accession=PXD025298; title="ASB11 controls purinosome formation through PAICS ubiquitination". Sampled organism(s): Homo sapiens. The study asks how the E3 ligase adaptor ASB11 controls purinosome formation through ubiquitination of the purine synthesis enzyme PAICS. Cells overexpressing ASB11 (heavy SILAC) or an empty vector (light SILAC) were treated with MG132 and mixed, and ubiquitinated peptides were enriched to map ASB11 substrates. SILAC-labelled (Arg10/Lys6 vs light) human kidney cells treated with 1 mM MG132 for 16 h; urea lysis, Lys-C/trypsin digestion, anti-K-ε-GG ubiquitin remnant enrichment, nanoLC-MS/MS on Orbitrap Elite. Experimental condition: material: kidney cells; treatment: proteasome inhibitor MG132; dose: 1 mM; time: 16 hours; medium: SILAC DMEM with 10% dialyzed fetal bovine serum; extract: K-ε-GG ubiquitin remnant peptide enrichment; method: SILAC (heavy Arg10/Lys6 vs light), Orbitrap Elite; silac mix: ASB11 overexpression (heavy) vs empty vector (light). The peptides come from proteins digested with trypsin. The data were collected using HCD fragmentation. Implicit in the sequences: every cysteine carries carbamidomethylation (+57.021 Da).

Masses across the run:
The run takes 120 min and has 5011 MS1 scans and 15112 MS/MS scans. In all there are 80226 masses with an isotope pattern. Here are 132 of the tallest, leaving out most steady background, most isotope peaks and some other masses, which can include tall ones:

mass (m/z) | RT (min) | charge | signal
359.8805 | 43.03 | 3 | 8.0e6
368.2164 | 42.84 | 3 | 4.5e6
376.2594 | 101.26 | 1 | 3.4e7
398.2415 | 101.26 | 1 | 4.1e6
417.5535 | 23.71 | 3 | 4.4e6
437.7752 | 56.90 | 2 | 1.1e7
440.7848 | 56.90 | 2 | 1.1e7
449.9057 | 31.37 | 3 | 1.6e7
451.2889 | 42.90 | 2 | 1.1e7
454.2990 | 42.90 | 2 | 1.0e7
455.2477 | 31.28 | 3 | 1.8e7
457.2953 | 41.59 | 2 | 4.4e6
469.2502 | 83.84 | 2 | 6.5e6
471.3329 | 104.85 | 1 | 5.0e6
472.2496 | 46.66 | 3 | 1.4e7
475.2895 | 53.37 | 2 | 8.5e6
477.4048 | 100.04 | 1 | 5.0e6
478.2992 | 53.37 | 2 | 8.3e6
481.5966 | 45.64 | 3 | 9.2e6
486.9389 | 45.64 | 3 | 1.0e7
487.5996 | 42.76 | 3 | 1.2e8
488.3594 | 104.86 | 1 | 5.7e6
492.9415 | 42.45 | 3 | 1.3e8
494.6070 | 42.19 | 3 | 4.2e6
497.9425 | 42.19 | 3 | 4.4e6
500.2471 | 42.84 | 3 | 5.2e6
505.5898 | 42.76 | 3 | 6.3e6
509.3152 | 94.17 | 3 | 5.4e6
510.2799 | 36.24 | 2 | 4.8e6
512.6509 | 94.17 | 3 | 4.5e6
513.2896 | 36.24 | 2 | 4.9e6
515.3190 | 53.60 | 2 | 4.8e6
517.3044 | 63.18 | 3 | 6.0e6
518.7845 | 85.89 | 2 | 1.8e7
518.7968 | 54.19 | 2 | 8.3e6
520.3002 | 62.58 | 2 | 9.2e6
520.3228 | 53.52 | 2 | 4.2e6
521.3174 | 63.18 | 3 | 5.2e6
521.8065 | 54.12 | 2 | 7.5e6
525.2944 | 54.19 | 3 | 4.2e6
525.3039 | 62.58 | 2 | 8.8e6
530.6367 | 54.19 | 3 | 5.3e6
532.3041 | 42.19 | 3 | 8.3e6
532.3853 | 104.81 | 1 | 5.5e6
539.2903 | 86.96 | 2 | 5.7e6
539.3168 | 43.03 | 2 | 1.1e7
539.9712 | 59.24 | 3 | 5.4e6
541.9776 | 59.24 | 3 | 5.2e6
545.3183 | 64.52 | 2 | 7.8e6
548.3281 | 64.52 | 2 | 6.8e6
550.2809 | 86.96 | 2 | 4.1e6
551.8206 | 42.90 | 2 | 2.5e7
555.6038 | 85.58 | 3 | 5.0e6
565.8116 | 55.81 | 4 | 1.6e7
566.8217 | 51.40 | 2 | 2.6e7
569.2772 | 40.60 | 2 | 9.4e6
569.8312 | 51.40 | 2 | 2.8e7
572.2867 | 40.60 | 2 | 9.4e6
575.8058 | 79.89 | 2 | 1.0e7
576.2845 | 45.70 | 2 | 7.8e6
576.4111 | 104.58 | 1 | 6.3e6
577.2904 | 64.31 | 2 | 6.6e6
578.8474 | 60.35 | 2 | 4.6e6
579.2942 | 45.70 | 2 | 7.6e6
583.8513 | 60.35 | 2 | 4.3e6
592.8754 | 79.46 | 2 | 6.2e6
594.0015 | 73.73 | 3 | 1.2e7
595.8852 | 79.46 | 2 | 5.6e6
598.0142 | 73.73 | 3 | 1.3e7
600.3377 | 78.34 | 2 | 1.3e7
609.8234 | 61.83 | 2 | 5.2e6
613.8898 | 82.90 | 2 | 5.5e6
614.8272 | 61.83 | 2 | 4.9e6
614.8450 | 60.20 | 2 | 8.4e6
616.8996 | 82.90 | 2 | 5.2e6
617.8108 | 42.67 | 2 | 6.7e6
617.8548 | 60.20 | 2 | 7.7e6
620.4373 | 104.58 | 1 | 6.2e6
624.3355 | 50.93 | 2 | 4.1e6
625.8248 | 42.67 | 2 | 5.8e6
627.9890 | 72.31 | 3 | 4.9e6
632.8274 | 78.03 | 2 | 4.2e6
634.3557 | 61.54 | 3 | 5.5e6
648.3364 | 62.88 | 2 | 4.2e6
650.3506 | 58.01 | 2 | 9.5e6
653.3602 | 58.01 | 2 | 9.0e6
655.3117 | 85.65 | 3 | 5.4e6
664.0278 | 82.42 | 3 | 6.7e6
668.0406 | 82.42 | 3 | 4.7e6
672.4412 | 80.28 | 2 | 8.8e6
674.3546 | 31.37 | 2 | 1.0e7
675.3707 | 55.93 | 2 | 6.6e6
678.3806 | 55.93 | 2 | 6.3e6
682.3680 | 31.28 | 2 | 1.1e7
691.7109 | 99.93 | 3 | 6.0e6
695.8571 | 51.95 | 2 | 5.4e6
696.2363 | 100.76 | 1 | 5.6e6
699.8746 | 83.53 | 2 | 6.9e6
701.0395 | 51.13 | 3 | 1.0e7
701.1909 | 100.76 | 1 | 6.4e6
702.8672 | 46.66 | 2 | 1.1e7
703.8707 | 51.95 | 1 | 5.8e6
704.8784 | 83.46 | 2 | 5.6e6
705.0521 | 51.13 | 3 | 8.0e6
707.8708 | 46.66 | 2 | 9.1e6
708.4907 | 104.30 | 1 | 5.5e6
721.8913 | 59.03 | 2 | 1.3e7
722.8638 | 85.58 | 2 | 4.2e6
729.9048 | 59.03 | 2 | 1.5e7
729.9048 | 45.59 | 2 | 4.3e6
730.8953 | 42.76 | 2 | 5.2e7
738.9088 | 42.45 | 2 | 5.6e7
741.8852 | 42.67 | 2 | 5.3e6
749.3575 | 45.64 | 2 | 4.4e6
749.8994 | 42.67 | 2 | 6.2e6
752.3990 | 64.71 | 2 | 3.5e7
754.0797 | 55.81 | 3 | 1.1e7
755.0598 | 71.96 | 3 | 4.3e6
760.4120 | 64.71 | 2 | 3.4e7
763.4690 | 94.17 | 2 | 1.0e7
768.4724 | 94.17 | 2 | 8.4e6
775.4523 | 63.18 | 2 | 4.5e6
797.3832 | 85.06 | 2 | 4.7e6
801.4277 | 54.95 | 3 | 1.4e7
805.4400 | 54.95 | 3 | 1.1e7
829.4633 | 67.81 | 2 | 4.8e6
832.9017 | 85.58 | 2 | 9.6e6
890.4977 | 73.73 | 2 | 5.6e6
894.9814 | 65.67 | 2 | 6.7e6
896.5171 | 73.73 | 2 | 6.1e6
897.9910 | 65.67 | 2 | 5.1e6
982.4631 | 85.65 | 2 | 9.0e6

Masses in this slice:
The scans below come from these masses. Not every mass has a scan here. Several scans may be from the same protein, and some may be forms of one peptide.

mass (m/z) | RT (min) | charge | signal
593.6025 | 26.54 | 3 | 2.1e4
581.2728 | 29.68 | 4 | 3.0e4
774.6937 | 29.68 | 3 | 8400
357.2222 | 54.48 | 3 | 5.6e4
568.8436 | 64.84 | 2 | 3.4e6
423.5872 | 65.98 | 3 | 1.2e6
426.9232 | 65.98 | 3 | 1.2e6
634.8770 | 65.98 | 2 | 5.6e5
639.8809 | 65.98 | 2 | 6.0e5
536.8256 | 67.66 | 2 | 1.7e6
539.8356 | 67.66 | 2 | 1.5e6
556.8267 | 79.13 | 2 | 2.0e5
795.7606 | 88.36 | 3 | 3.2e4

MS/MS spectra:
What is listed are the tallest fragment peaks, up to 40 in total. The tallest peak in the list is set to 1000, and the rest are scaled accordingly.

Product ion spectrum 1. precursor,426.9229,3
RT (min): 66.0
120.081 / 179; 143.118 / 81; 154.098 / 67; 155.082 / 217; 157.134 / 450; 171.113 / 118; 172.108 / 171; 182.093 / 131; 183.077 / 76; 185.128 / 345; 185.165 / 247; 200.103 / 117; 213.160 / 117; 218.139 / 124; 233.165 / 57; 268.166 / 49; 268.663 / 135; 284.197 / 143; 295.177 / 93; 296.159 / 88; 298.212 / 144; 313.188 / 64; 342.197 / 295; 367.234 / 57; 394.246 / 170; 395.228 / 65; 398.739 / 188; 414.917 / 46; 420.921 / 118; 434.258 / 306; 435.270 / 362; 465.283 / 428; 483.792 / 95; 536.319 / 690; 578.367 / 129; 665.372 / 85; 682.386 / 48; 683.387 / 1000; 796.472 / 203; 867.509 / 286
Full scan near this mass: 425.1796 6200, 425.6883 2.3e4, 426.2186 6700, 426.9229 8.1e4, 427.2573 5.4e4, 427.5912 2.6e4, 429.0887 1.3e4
Ion assignments: y1 +R[Label:13C(6)15N(4)] at 185.128, y2 +L at 298.212, y3 +H at 435.270, y3(2+) at 218.139, y4 +T at 536.319, y4(2+) at 268.663, y5 +F at 683.387, y5(2+) at 342.197, y6 +I at 796.472, y6(2+) at 398.739, y7 +A at 867.509, y7(2+) at 434.258, y8(2+) +V at 483.792, b2 +QA at 200.103, b3 +L at 313.188, y5-18 at 665.372, b2-18 at 182.093, b2-17 at 183.077, b3-18 at 295.177, b3-17 at 296.159, b4-18 at 394.246, b4-17 at 395.228, b5-18 at 465.283, b6-18 at 578.367, a2 at 172.108, prec-18(3+) at 420.921, VA-28 internal at 143.118, VA internal at 171.113, LV-28 internal at 185.165, LV internal at 213.160, ALV internal at 284.197, immonium F at 120.081
Rank 1: QALVAIFTHLR[Label:13C(6)15N(4)]
Estimated confidence: firm
Protein: Cytoplasmic dynein 1 heavy chain 1 (DYNC1H1, Q14204)

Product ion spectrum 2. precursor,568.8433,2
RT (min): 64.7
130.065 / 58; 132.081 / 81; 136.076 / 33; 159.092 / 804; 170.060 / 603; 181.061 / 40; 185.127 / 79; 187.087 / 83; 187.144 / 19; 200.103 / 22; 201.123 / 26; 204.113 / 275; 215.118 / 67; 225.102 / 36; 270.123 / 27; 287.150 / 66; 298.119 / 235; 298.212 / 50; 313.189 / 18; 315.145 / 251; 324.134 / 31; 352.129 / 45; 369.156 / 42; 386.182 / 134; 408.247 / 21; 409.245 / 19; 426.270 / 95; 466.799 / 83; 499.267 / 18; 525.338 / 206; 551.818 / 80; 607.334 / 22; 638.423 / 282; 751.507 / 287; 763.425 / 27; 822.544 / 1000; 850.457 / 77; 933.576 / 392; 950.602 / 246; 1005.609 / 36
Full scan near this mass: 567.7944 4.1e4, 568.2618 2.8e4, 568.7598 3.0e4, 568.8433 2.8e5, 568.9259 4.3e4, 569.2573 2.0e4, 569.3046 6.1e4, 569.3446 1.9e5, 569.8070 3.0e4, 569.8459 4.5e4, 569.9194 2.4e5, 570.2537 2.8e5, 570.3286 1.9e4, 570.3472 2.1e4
Ion assignments: y1 +R[Label:13C(6)15N(4)] at 185.127, y2 +I at 298.212, y3 +Q at 426.270, y4 +V at 525.338, y5 +L at 638.423, y6 +L at 751.507, y7 +A at 822.544, y8 +Q at 950.602, b2 +WQ at 315.145, b3 +A at 386.182, b4 +L at 499.267, y3-17 at 409.245, y8-17 at 933.576, b2-17 at 298.119, b3-17 at 369.156, a2 at 287.150, QA internal at 200.103, QAL internal at 313.189, immonium W at 159.092
Rank 1: WQALLVQIR[Label:13C(6)15N(4)]
Estimated confidence: firm
Protein: Cytoplasmic dynein 1 heavy chain 1 (DYNC1H1, Q14204)

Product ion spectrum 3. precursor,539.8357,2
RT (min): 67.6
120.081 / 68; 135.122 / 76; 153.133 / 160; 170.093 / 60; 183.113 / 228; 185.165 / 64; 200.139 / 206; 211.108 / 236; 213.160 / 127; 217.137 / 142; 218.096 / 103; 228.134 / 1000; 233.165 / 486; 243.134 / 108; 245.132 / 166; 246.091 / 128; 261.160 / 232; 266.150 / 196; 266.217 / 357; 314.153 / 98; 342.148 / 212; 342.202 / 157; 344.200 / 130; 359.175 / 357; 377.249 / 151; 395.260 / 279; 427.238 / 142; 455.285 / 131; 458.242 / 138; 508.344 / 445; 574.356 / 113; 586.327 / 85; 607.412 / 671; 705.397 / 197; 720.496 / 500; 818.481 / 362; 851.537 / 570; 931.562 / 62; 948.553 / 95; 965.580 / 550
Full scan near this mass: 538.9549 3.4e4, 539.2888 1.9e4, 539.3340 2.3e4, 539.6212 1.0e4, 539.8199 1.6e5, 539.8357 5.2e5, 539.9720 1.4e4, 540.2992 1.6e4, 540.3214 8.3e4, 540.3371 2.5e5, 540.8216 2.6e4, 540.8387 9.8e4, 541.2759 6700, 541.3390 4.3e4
Ion assignments: y1 +K[Label:13C(6)] at 153.133, y2 +L at 266.217, y3 +E at 395.260, y4 +I at 508.344, y5 +V at 607.412, y6 +L at 720.496, y7 +M at 851.537, y8 +N at 965.580, b2 +IN at 228.134, b3 +M at 359.175, y1-18 at 135.122, y3-18 at 377.249, y8-17 at 948.553, b2-17 at 211.108, b3-17 at 342.148, a2 at 200.139, LV-28 internal at 185.165, LV internal at 213.160, ML-28 internal at 217.137, NM-28 internal at 218.096, IE internal at 243.134, ML internal at 245.132, NM internal at 246.091, VIE internal at 342.202, MLV internal at 344.200, LVIE internal at 455.285, NMLV internal at 458.242
Rank 1: INMLVIELK[Label:13C(6)]
Estimated confidence: firm
Protein: Cytoplasmic dynein 1 heavy chain 1 (DYNC1H1, Q14204)

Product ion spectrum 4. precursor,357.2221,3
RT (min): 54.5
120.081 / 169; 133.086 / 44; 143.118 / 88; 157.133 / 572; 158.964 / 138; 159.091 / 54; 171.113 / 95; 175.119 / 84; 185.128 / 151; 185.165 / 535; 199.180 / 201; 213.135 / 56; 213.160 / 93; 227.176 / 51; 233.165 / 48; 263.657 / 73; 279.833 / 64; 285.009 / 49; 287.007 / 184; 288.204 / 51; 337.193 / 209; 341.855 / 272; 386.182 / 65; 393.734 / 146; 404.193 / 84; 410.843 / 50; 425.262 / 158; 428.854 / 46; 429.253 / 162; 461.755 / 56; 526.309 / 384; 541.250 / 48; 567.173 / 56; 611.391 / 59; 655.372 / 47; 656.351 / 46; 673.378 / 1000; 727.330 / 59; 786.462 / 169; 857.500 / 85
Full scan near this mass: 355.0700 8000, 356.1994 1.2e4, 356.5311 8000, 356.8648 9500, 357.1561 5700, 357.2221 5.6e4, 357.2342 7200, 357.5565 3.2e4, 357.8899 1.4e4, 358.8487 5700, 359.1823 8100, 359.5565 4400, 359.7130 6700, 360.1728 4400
Ion assignments: y1 +R at 175.119, y2 +L at 288.204, y3 +H at 425.262, y3(2+) at 213.135, y4 +T at 526.309, y4(2+) at 263.657, y5 +F at 673.378, y5(2+) at 337.193, y6 +I at 786.462, y6(2+) at 393.734, y7 +A at 857.500, y7(2+) at 429.253, b2 +LV at 213.160, y5-18 at 655.372, y5-17 at 656.351, a2 at 185.165, VA-28 internal at 143.118, AI-28 internal at 157.133, VA internal at 171.113, AI internal at 185.128, FTH internal at 386.182, immonium F at 120.081
Rank 1: LVAIFTHLR
Estimated confidence: firm
Protein: Cytoplasmic dynein 1 heavy chain 1 (DYNC1H1, Q14204)

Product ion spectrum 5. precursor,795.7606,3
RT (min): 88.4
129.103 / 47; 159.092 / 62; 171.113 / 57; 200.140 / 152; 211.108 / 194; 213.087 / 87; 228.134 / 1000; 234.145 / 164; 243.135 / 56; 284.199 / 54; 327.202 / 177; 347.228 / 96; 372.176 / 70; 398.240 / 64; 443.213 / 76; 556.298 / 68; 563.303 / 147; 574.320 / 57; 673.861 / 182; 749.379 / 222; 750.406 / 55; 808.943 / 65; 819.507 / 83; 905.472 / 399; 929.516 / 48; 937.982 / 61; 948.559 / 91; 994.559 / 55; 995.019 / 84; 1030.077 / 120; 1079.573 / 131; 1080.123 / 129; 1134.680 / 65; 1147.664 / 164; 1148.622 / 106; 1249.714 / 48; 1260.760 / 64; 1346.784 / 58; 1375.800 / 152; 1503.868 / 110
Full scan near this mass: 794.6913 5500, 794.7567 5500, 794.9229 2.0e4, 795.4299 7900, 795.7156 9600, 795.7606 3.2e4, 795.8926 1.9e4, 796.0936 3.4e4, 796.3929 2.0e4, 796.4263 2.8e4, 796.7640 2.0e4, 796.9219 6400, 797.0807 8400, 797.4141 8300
Ion assignments: y2 +SK at 234.145, y3 +L at 347.228, y5 +SE at 563.303, y6 +W at 749.379, y8 +GV at 905.472, y13(2+) at 808.943, y15(2+) +EE at 937.982, y18(2+) +VAL at 1079.573, b2 +VQ at 228.134, b3 +V at 327.202, b4 +A at 398.240, y1-18 at 129.103, b2-17 at 211.108, a2 at 200.140, VA internal at 171.113, LE internal at 243.135, VAL internal at 284.199, LEE internal at 372.176, ALEE internal at 443.213, immonium W at 159.092
Rank 1: VQVALEELQDLK[GG]GVWSELSK
Estimated confidence: firm
Protein: Cytoplasmic dynein 1 heavy chain 1 (DYNC1H1, Q14204)

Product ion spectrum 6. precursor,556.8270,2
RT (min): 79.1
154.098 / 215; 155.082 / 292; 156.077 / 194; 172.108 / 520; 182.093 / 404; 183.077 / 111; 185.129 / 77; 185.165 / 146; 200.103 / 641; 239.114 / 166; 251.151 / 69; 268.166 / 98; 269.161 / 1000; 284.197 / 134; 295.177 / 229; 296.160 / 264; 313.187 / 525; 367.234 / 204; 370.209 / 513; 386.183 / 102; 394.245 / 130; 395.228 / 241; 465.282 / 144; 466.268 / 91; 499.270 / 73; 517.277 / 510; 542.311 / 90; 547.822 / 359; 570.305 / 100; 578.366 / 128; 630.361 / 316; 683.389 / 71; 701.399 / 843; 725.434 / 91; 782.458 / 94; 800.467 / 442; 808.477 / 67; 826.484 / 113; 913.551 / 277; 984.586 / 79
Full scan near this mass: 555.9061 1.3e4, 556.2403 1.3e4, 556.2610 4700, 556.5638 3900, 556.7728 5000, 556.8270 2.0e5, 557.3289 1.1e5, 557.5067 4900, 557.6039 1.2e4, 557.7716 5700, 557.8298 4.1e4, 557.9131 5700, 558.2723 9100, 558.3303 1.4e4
Compared with scan 1, the neutral mass is about 166.11 Da lighter. Shared peaks include scan 1's b2 and b3. Shifted by that mass: that scan's y3 to 269.161 (y2 here), y4 to 370.209 (y3 here), y5 to 517.277 (y4 here), y6 to 630.361 (y5 here), y7 to 701.399 (y6 here).
Ion assignments: y2 +HL at 269.161, y3 +T at 370.209, y4 +F at 517.277, y5 +I at 630.361, y6 +A at 701.399, y7 +V at 800.467, y8 +L at 913.551, y9 +A at 984.586, b2 +QA at 200.103, b3 +L at 313.187, y2-18 at 251.151, y4-18 at 499.270, y6-18 at 683.389, y7-18 at 782.458, b2-18 at 182.093, b2-17 at 183.077, b3-18 at 295.177, b3-17 at 296.160, b4-18 at 394.245, b4-17 at 395.228, b5-18 at 465.282, b5-17 at 466.268, b6-18 at 578.366, b7-18 at 725.434, b8-18 at 826.484, a2 at 172.108, prec-18(2+) at 547.822, AL internal at 185.129, TH internal at 239.114, ALV internal at 284.197, FTH internal at 386.183
Rank 1: QALVAIFTHL
Estimated confidence: firm
Protein: Cytoplasmic dynein 1 heavy chain 1 (DYNC1H1, Q14204)

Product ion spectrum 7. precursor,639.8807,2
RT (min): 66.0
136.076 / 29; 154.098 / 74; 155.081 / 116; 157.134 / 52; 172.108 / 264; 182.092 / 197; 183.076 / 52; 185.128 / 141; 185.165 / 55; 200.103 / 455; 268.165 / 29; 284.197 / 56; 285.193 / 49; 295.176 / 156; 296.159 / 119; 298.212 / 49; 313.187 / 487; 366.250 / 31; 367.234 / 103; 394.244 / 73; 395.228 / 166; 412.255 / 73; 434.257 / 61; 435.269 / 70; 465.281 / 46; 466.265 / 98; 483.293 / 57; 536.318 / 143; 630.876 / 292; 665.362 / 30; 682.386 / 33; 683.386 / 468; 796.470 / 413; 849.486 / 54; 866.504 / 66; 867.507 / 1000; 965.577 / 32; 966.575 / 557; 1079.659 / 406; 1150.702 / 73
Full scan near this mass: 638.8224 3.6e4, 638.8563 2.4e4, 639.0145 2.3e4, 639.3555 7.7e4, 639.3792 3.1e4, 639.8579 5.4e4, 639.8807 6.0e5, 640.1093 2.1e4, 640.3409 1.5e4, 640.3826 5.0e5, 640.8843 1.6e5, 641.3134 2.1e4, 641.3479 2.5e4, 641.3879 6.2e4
Same neutral mass as scan 1, at another charge and at about the same time. The peaks in common include scan 1's y1, y2, y3, y4, y5, y6, y7 and y7(2+).
Ion assignments: y1 +R[Label:13C(6)15N(4)] at 185.128, y2 +L at 298.212, y3 +H at 435.269, y4 +T at 536.318, y5 +F at 683.386, y6 +I at 796.470, y7 +A at 867.507, y7(2+) at 434.257, y8 +V at 966.575, y9 +L at 1079.659, y10 +A at 1150.702, b2 +QA at 200.103, b3 +L at 313.187, b4 +V at 412.255, b5 +A at 483.293, b2-18 at 182.092, b2-17 at 183.076, b3-18 at 295.176, b3-17 at 296.159, b4-18 at 394.244, b4-17 at 395.228, b5-18 at 465.281, b5-17 at 466.265, a2 at 172.108, a3 at 285.193, prec-18(2+) at 630.876, ALV internal at 284.197
Rank 1: QALVAIFTHLR[Label:13C(6)15N(4)]
Estimated confidence: firm
Protein: Cytoplasmic dynein 1 heavy chain 1 (DYNC1H1, Q14204)

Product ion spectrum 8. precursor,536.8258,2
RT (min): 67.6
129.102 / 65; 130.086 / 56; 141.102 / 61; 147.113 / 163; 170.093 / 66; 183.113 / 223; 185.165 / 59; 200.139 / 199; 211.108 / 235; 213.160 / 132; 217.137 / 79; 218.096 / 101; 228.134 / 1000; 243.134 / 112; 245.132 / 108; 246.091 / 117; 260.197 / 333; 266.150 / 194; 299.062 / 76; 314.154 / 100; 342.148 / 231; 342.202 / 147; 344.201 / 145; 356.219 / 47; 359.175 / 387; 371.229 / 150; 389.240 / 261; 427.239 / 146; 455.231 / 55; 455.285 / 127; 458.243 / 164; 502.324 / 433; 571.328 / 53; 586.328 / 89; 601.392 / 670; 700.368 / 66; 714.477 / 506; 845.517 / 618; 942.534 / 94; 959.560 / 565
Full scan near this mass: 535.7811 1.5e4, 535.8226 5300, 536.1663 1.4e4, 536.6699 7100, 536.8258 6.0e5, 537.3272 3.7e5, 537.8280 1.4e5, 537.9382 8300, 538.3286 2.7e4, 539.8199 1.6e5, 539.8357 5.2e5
Compared with scan 3, the neutral mass is about 6.02 Da lighter. The peaks in common include that scan's b2 and b3. Shifted by that mass: that scan's y1 to 147.113, y2 to 260.197, y3 to 389.240, y4 to 502.324, y5 to 601.392.
Ion assignments: y1 +K at 147.113, y2 +L at 260.197, y3 +E at 389.240, y4 +I at 502.324, y5 +V at 601.392, y6 +L at 714.477, y7 +M at 845.517, y8 +N at 959.560, b2 +IN at 228.134, b3 +M at 359.175, b5 +LV at 571.328, y1-18 at 129.102, y1-17 at 130.086, y3-18 at 371.229, y8-17 at 942.534, b2-17 at 211.108, b3-17 at 342.148, b4-17 at 455.231, a2 at 200.139, LV-28 internal at 185.165, LV internal at 213.160, ML-28 internal at 217.137, NM-28 internal at 218.096, IE internal at 243.134, ML internal at 245.132, NM internal at 246.091, VIE internal at 342.202, MLV internal at 344.201, IEL internal at 356.219, LVIE internal at 455.285, NMLV internal at 458.243
Rank 1: INMLVIELK
Estimated confidence: firm
Protein: Cytoplasmic dynein 1 heavy chain 1 (DYNC1H1, Q14204)

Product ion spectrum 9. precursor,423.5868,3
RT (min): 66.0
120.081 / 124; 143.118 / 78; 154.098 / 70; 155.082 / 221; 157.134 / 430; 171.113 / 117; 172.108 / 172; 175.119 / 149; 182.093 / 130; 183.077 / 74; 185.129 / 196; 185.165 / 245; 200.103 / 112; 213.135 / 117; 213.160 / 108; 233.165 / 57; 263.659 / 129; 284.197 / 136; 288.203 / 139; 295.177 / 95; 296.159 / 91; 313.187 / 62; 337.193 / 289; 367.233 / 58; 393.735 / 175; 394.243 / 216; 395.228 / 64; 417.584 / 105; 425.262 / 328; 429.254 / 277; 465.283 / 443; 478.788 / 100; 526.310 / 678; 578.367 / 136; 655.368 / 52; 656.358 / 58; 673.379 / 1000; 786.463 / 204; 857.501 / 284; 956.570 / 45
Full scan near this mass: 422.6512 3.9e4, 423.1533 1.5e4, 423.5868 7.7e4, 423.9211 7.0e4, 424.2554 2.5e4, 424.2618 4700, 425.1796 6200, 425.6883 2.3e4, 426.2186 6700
Against scan 7, the neutral mass is about 10.01 Da lighter. The peaks in common include that scan's b2 and b3. Shifted by that mass: that scan's y1 to 175.119, y2 to 288.203, y3 to 425.262, y4 to 526.310, y5 to 673.379.
Ion assignments: y1 +R at 175.119, y2 +L at 288.203, y3 +H at 425.262, y3(2+) at 213.135, y4 +T at 526.310, y4(2+) at 263.659, y5 +F at 673.379, y5(2+) at 337.193, y6 +I at 786.463, y6(2+) at 393.735, y7 +A at 857.501, y7(2+) at 429.254, y8 +V at 956.570, y8(2+) at 478.788, b2 +QA at 200.103, b3 +L at 313.187, y5-18 at 655.368, y5-17 at 656.358, b2-18 at 182.093, b2-17 at 183.077, b3-18 at 295.177, b3-17 at 296.159, b4-18 at 394.243, b4-17 at 395.228, b5-18 at 465.283, b6-18 at 578.367, a2 at 172.108, prec-18(3+) at 417.584, VA-28 internal at 143.118, AL-28 internal at 157.134, VA internal at 171.113, AL internal at 185.129, LV-28 internal at 185.165, LV internal at 213.160, ALV internal at 284.197, immonium F at 120.081
Rank 1: QALVAIFTHLR
Estimated confidence: firm
Protein: Cytoplasmic dynein 1 heavy chain 1 (DYNC1H1, Q14204)

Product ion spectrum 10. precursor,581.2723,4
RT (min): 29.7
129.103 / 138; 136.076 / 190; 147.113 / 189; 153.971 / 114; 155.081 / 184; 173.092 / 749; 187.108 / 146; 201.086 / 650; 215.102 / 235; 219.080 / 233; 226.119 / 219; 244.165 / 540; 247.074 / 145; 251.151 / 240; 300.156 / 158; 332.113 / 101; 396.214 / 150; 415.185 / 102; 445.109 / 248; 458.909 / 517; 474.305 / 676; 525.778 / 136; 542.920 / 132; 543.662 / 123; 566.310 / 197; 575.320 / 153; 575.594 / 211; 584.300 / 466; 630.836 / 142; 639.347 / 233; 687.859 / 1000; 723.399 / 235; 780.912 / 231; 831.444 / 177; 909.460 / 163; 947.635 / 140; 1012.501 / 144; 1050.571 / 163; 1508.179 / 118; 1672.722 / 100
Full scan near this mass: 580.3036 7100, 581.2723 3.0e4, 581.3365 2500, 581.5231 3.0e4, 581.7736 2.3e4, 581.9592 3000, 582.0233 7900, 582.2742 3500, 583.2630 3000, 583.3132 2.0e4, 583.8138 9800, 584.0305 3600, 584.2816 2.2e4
Ion assignments: y1 +K at 147.113, y2 +P at 244.165, y3(2+) +E at 187.108, y6 +PGG at 584.300, y9 +SHK[GG] at 1050.571, y9(2+) at 525.778, y10(2+) +V at 575.320, y11(2+) +Q at 639.347, y12(2+) +P at 687.859, y12(3+) at 458.909, y13(2+) +A at 723.399, y14(2+) +D at 780.912, y15(2+) +T at 831.444, b2 +AE at 201.086, b3 +V at 300.156, b4 +D at 415.185, y1-18 at 129.103, y6-18 at 566.310, y11-17(2+) at 630.836, a2 at 173.092, PG internal at 155.081, VD internal at 215.102, DM-28 internal at 219.080, PQ internal at 226.119, DM internal at 247.074, DTD internal at 332.113
Rank 1: AEVDMDTDAPQVSHK[GG]PGGEPK
Estimated confidence: firm
Protein: Cytoplasmic dynein 1 heavy chain 1 (DYNC1H1, Q14204)

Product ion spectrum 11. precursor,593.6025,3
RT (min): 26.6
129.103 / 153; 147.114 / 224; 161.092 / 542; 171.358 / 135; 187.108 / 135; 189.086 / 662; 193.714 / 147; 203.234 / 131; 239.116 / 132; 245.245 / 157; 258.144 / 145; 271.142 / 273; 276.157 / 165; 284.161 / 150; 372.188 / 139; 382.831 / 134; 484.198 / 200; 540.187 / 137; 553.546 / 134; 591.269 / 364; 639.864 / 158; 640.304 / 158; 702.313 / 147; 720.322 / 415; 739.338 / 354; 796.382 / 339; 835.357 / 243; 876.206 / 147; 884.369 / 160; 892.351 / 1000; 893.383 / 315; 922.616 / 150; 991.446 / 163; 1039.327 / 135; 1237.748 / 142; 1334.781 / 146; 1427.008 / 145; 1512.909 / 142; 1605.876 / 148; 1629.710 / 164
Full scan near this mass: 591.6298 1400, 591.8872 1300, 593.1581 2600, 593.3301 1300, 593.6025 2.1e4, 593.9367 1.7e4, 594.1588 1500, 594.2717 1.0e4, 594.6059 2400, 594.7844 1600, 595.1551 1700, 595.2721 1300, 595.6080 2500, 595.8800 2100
Ion assignments: y1 +K at 147.114, y2 +E at 276.157, y5 +GEE at 591.269, y6 +E at 720.322, y7 +D at 835.357, y8 +G at 892.351, y9 +V at 991.446, y12(2+) +K[GG]ED at 739.338, b2 +ST at 189.086, y1-18 at 129.103, y2-18 at 258.144, y6-18 at 702.313, b3-18 at 284.161, a2 at 161.092, K[GG]E internal at 372.188
Rank 1: STLK[GG]EDVGDEGEEEK
Estimated confidence: firm
Protein: Cytoplasmic dynein 1 heavy chain 1 (DYNC1H1, Q14204)

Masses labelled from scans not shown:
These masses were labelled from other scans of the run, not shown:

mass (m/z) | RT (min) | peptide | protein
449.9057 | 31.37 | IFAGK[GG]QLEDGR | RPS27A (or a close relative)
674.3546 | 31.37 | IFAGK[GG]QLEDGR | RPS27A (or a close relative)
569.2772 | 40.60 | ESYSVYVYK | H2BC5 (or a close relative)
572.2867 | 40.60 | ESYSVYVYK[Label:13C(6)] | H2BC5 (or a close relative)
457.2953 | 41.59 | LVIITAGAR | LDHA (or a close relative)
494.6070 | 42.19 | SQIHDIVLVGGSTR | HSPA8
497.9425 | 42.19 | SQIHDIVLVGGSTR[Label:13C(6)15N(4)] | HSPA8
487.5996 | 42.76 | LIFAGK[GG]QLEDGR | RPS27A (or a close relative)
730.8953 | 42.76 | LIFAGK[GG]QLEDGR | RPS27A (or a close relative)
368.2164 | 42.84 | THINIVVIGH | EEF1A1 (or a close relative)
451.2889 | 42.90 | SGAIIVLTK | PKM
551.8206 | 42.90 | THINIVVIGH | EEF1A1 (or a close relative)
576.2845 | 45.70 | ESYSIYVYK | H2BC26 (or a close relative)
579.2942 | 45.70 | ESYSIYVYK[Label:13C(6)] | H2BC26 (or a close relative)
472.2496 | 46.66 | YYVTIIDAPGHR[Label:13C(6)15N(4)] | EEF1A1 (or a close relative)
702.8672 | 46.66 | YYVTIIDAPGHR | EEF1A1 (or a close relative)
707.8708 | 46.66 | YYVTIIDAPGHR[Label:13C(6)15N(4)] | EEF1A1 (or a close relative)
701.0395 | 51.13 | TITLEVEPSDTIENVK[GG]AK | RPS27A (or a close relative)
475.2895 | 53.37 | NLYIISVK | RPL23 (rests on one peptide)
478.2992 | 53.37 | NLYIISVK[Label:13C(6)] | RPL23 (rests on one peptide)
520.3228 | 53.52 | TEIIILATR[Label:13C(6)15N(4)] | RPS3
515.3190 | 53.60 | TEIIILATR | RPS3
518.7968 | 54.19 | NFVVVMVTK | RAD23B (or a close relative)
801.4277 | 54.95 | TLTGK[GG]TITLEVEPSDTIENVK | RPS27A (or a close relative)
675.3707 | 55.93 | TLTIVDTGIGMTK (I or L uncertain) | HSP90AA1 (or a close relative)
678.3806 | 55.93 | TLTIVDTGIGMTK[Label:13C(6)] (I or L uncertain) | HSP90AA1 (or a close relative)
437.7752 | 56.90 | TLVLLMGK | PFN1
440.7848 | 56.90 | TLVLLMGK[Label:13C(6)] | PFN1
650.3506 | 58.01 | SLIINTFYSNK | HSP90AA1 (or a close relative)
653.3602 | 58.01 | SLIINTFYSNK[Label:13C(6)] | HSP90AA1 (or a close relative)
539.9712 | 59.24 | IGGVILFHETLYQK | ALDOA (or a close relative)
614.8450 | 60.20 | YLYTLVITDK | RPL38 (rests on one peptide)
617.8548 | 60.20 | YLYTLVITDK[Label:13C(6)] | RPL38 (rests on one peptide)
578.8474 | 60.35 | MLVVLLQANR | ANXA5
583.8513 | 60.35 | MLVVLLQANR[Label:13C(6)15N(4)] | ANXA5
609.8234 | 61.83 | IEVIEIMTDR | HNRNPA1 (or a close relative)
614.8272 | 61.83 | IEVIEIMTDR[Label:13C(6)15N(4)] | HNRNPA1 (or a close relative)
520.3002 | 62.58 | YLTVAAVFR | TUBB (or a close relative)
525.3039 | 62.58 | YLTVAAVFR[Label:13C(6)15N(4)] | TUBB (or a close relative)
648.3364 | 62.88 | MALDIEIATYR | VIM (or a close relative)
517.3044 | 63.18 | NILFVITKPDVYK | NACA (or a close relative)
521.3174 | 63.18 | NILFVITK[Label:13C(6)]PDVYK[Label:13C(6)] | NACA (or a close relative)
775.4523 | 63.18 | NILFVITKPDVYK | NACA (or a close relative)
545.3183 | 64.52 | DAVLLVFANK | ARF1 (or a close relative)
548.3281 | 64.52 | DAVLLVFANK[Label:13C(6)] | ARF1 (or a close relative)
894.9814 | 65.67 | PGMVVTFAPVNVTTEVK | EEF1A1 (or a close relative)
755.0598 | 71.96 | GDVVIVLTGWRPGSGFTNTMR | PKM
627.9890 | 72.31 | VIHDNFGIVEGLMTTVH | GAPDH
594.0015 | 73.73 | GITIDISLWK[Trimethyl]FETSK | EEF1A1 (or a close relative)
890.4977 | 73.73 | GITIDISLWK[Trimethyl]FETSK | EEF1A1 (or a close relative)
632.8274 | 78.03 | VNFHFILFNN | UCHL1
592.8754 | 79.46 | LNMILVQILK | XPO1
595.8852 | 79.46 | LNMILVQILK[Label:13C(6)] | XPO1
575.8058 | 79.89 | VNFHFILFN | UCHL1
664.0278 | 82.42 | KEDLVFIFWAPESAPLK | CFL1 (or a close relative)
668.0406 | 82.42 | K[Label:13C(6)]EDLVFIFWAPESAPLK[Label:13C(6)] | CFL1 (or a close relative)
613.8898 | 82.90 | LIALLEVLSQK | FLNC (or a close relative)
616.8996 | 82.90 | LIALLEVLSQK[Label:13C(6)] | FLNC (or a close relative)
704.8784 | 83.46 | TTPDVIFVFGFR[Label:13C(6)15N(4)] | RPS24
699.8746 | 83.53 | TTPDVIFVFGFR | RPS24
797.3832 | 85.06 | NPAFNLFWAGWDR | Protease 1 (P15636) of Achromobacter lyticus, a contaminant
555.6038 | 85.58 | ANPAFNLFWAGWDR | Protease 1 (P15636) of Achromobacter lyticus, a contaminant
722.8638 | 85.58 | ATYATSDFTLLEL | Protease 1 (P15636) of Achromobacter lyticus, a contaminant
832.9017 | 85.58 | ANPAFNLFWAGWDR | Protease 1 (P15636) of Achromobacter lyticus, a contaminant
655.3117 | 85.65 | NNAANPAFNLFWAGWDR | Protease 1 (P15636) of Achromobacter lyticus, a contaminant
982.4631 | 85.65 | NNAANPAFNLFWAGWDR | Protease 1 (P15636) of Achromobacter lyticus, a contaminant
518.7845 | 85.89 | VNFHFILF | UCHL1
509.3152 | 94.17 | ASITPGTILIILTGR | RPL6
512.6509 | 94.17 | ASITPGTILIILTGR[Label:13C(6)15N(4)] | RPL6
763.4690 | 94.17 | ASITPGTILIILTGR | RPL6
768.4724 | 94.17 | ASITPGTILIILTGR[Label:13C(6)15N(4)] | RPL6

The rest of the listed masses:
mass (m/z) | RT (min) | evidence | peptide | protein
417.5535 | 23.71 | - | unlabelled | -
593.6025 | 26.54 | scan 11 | STLK[GG]EDVGDEGEEEK | DYNC1H1
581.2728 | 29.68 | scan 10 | AEVDMDTDAPQVSHK[GG]PGGEPK | DYNC1H1
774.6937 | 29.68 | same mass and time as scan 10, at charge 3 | AEVDMDTDAPQVSHK[GG]PGGEPK | DYNC1H1
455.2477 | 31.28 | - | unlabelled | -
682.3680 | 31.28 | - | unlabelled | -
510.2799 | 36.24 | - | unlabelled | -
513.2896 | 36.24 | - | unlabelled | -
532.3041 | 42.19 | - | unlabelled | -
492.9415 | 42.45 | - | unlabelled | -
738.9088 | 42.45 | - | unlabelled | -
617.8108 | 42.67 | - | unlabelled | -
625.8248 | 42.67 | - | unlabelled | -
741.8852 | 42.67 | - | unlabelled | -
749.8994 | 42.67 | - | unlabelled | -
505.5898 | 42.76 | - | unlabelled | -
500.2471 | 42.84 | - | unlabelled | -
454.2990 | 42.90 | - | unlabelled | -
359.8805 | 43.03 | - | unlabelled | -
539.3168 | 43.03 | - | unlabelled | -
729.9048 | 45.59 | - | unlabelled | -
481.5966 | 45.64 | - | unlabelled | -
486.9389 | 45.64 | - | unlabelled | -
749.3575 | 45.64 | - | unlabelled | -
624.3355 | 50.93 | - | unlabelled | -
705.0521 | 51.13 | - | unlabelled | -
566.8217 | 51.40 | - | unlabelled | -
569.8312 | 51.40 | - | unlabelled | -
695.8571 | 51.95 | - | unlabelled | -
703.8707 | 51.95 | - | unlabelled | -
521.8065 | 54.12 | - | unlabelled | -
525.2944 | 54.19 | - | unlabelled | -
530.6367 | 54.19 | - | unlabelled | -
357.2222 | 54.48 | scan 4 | LVAIFTHLR | DYNC1H1
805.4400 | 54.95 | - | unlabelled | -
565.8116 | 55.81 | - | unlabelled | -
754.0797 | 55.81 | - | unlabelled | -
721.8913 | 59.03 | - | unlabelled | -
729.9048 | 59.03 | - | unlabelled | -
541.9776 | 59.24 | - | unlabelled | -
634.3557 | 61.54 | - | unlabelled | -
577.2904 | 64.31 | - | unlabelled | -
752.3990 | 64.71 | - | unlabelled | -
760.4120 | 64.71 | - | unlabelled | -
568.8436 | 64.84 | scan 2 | WQALLVQIR[Label:13C(6)15N(4)] | DYNC1H1
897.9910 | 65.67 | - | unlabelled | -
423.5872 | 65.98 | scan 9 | QALVAIFTHLR | DYNC1H1
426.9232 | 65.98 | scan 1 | QALVAIFTHLR[Label:13C(6)15N(4)] | DYNC1H1
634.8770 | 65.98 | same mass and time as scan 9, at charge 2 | QALVAIFTHLR | DYNC1H1
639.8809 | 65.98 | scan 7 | QALVAIFTHLR[Label:13C(6)15N(4)] | DYNC1H1
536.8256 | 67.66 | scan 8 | INMLVIELK | DYNC1H1
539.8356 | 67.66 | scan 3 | INMLVIELK[Label:13C(6)] | DYNC1H1
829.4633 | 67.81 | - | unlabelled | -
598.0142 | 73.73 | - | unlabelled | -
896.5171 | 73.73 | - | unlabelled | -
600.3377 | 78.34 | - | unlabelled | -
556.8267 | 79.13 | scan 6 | QALVAIFTHL | DYNC1H1
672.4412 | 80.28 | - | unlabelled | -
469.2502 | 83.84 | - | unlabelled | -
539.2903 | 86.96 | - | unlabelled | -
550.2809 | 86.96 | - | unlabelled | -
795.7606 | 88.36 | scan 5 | VQVALEELQDLK[GG]GVWSELSK | DYNC1H1
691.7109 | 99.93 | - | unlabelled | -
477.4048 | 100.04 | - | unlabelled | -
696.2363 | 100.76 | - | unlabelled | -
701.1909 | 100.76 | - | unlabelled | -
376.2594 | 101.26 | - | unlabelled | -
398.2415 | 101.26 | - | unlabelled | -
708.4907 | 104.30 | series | likely an ethoxylated polymer, in a series with steps of C2H4O | -
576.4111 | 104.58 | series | likely an ethoxylated polymer, in a series with steps of C2H4O | -
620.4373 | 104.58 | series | likely an ethoxylated polymer, in a series with steps of C2H4O | -
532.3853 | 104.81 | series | likely an ethoxylated polymer, in a series with steps of C2H4O | -
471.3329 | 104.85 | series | likely an ethoxylated polymer, in a series with steps of C2H4O | -
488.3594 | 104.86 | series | likely an ethoxylated polymer, in a series with steps of C2H4O | -

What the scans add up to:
- Scans 1, 2, 3, 4, 5, 6, 7, 8, 9, 10 and 11: 8 peptides of Cytoplasmic dynein 1 heavy chain 1 (DYNC1H1, Q14204). These scans cover residues 82-96, 355-365, 934-954, 1079-1087, 1319-1338 and 1396-1404 of its 4646 residues.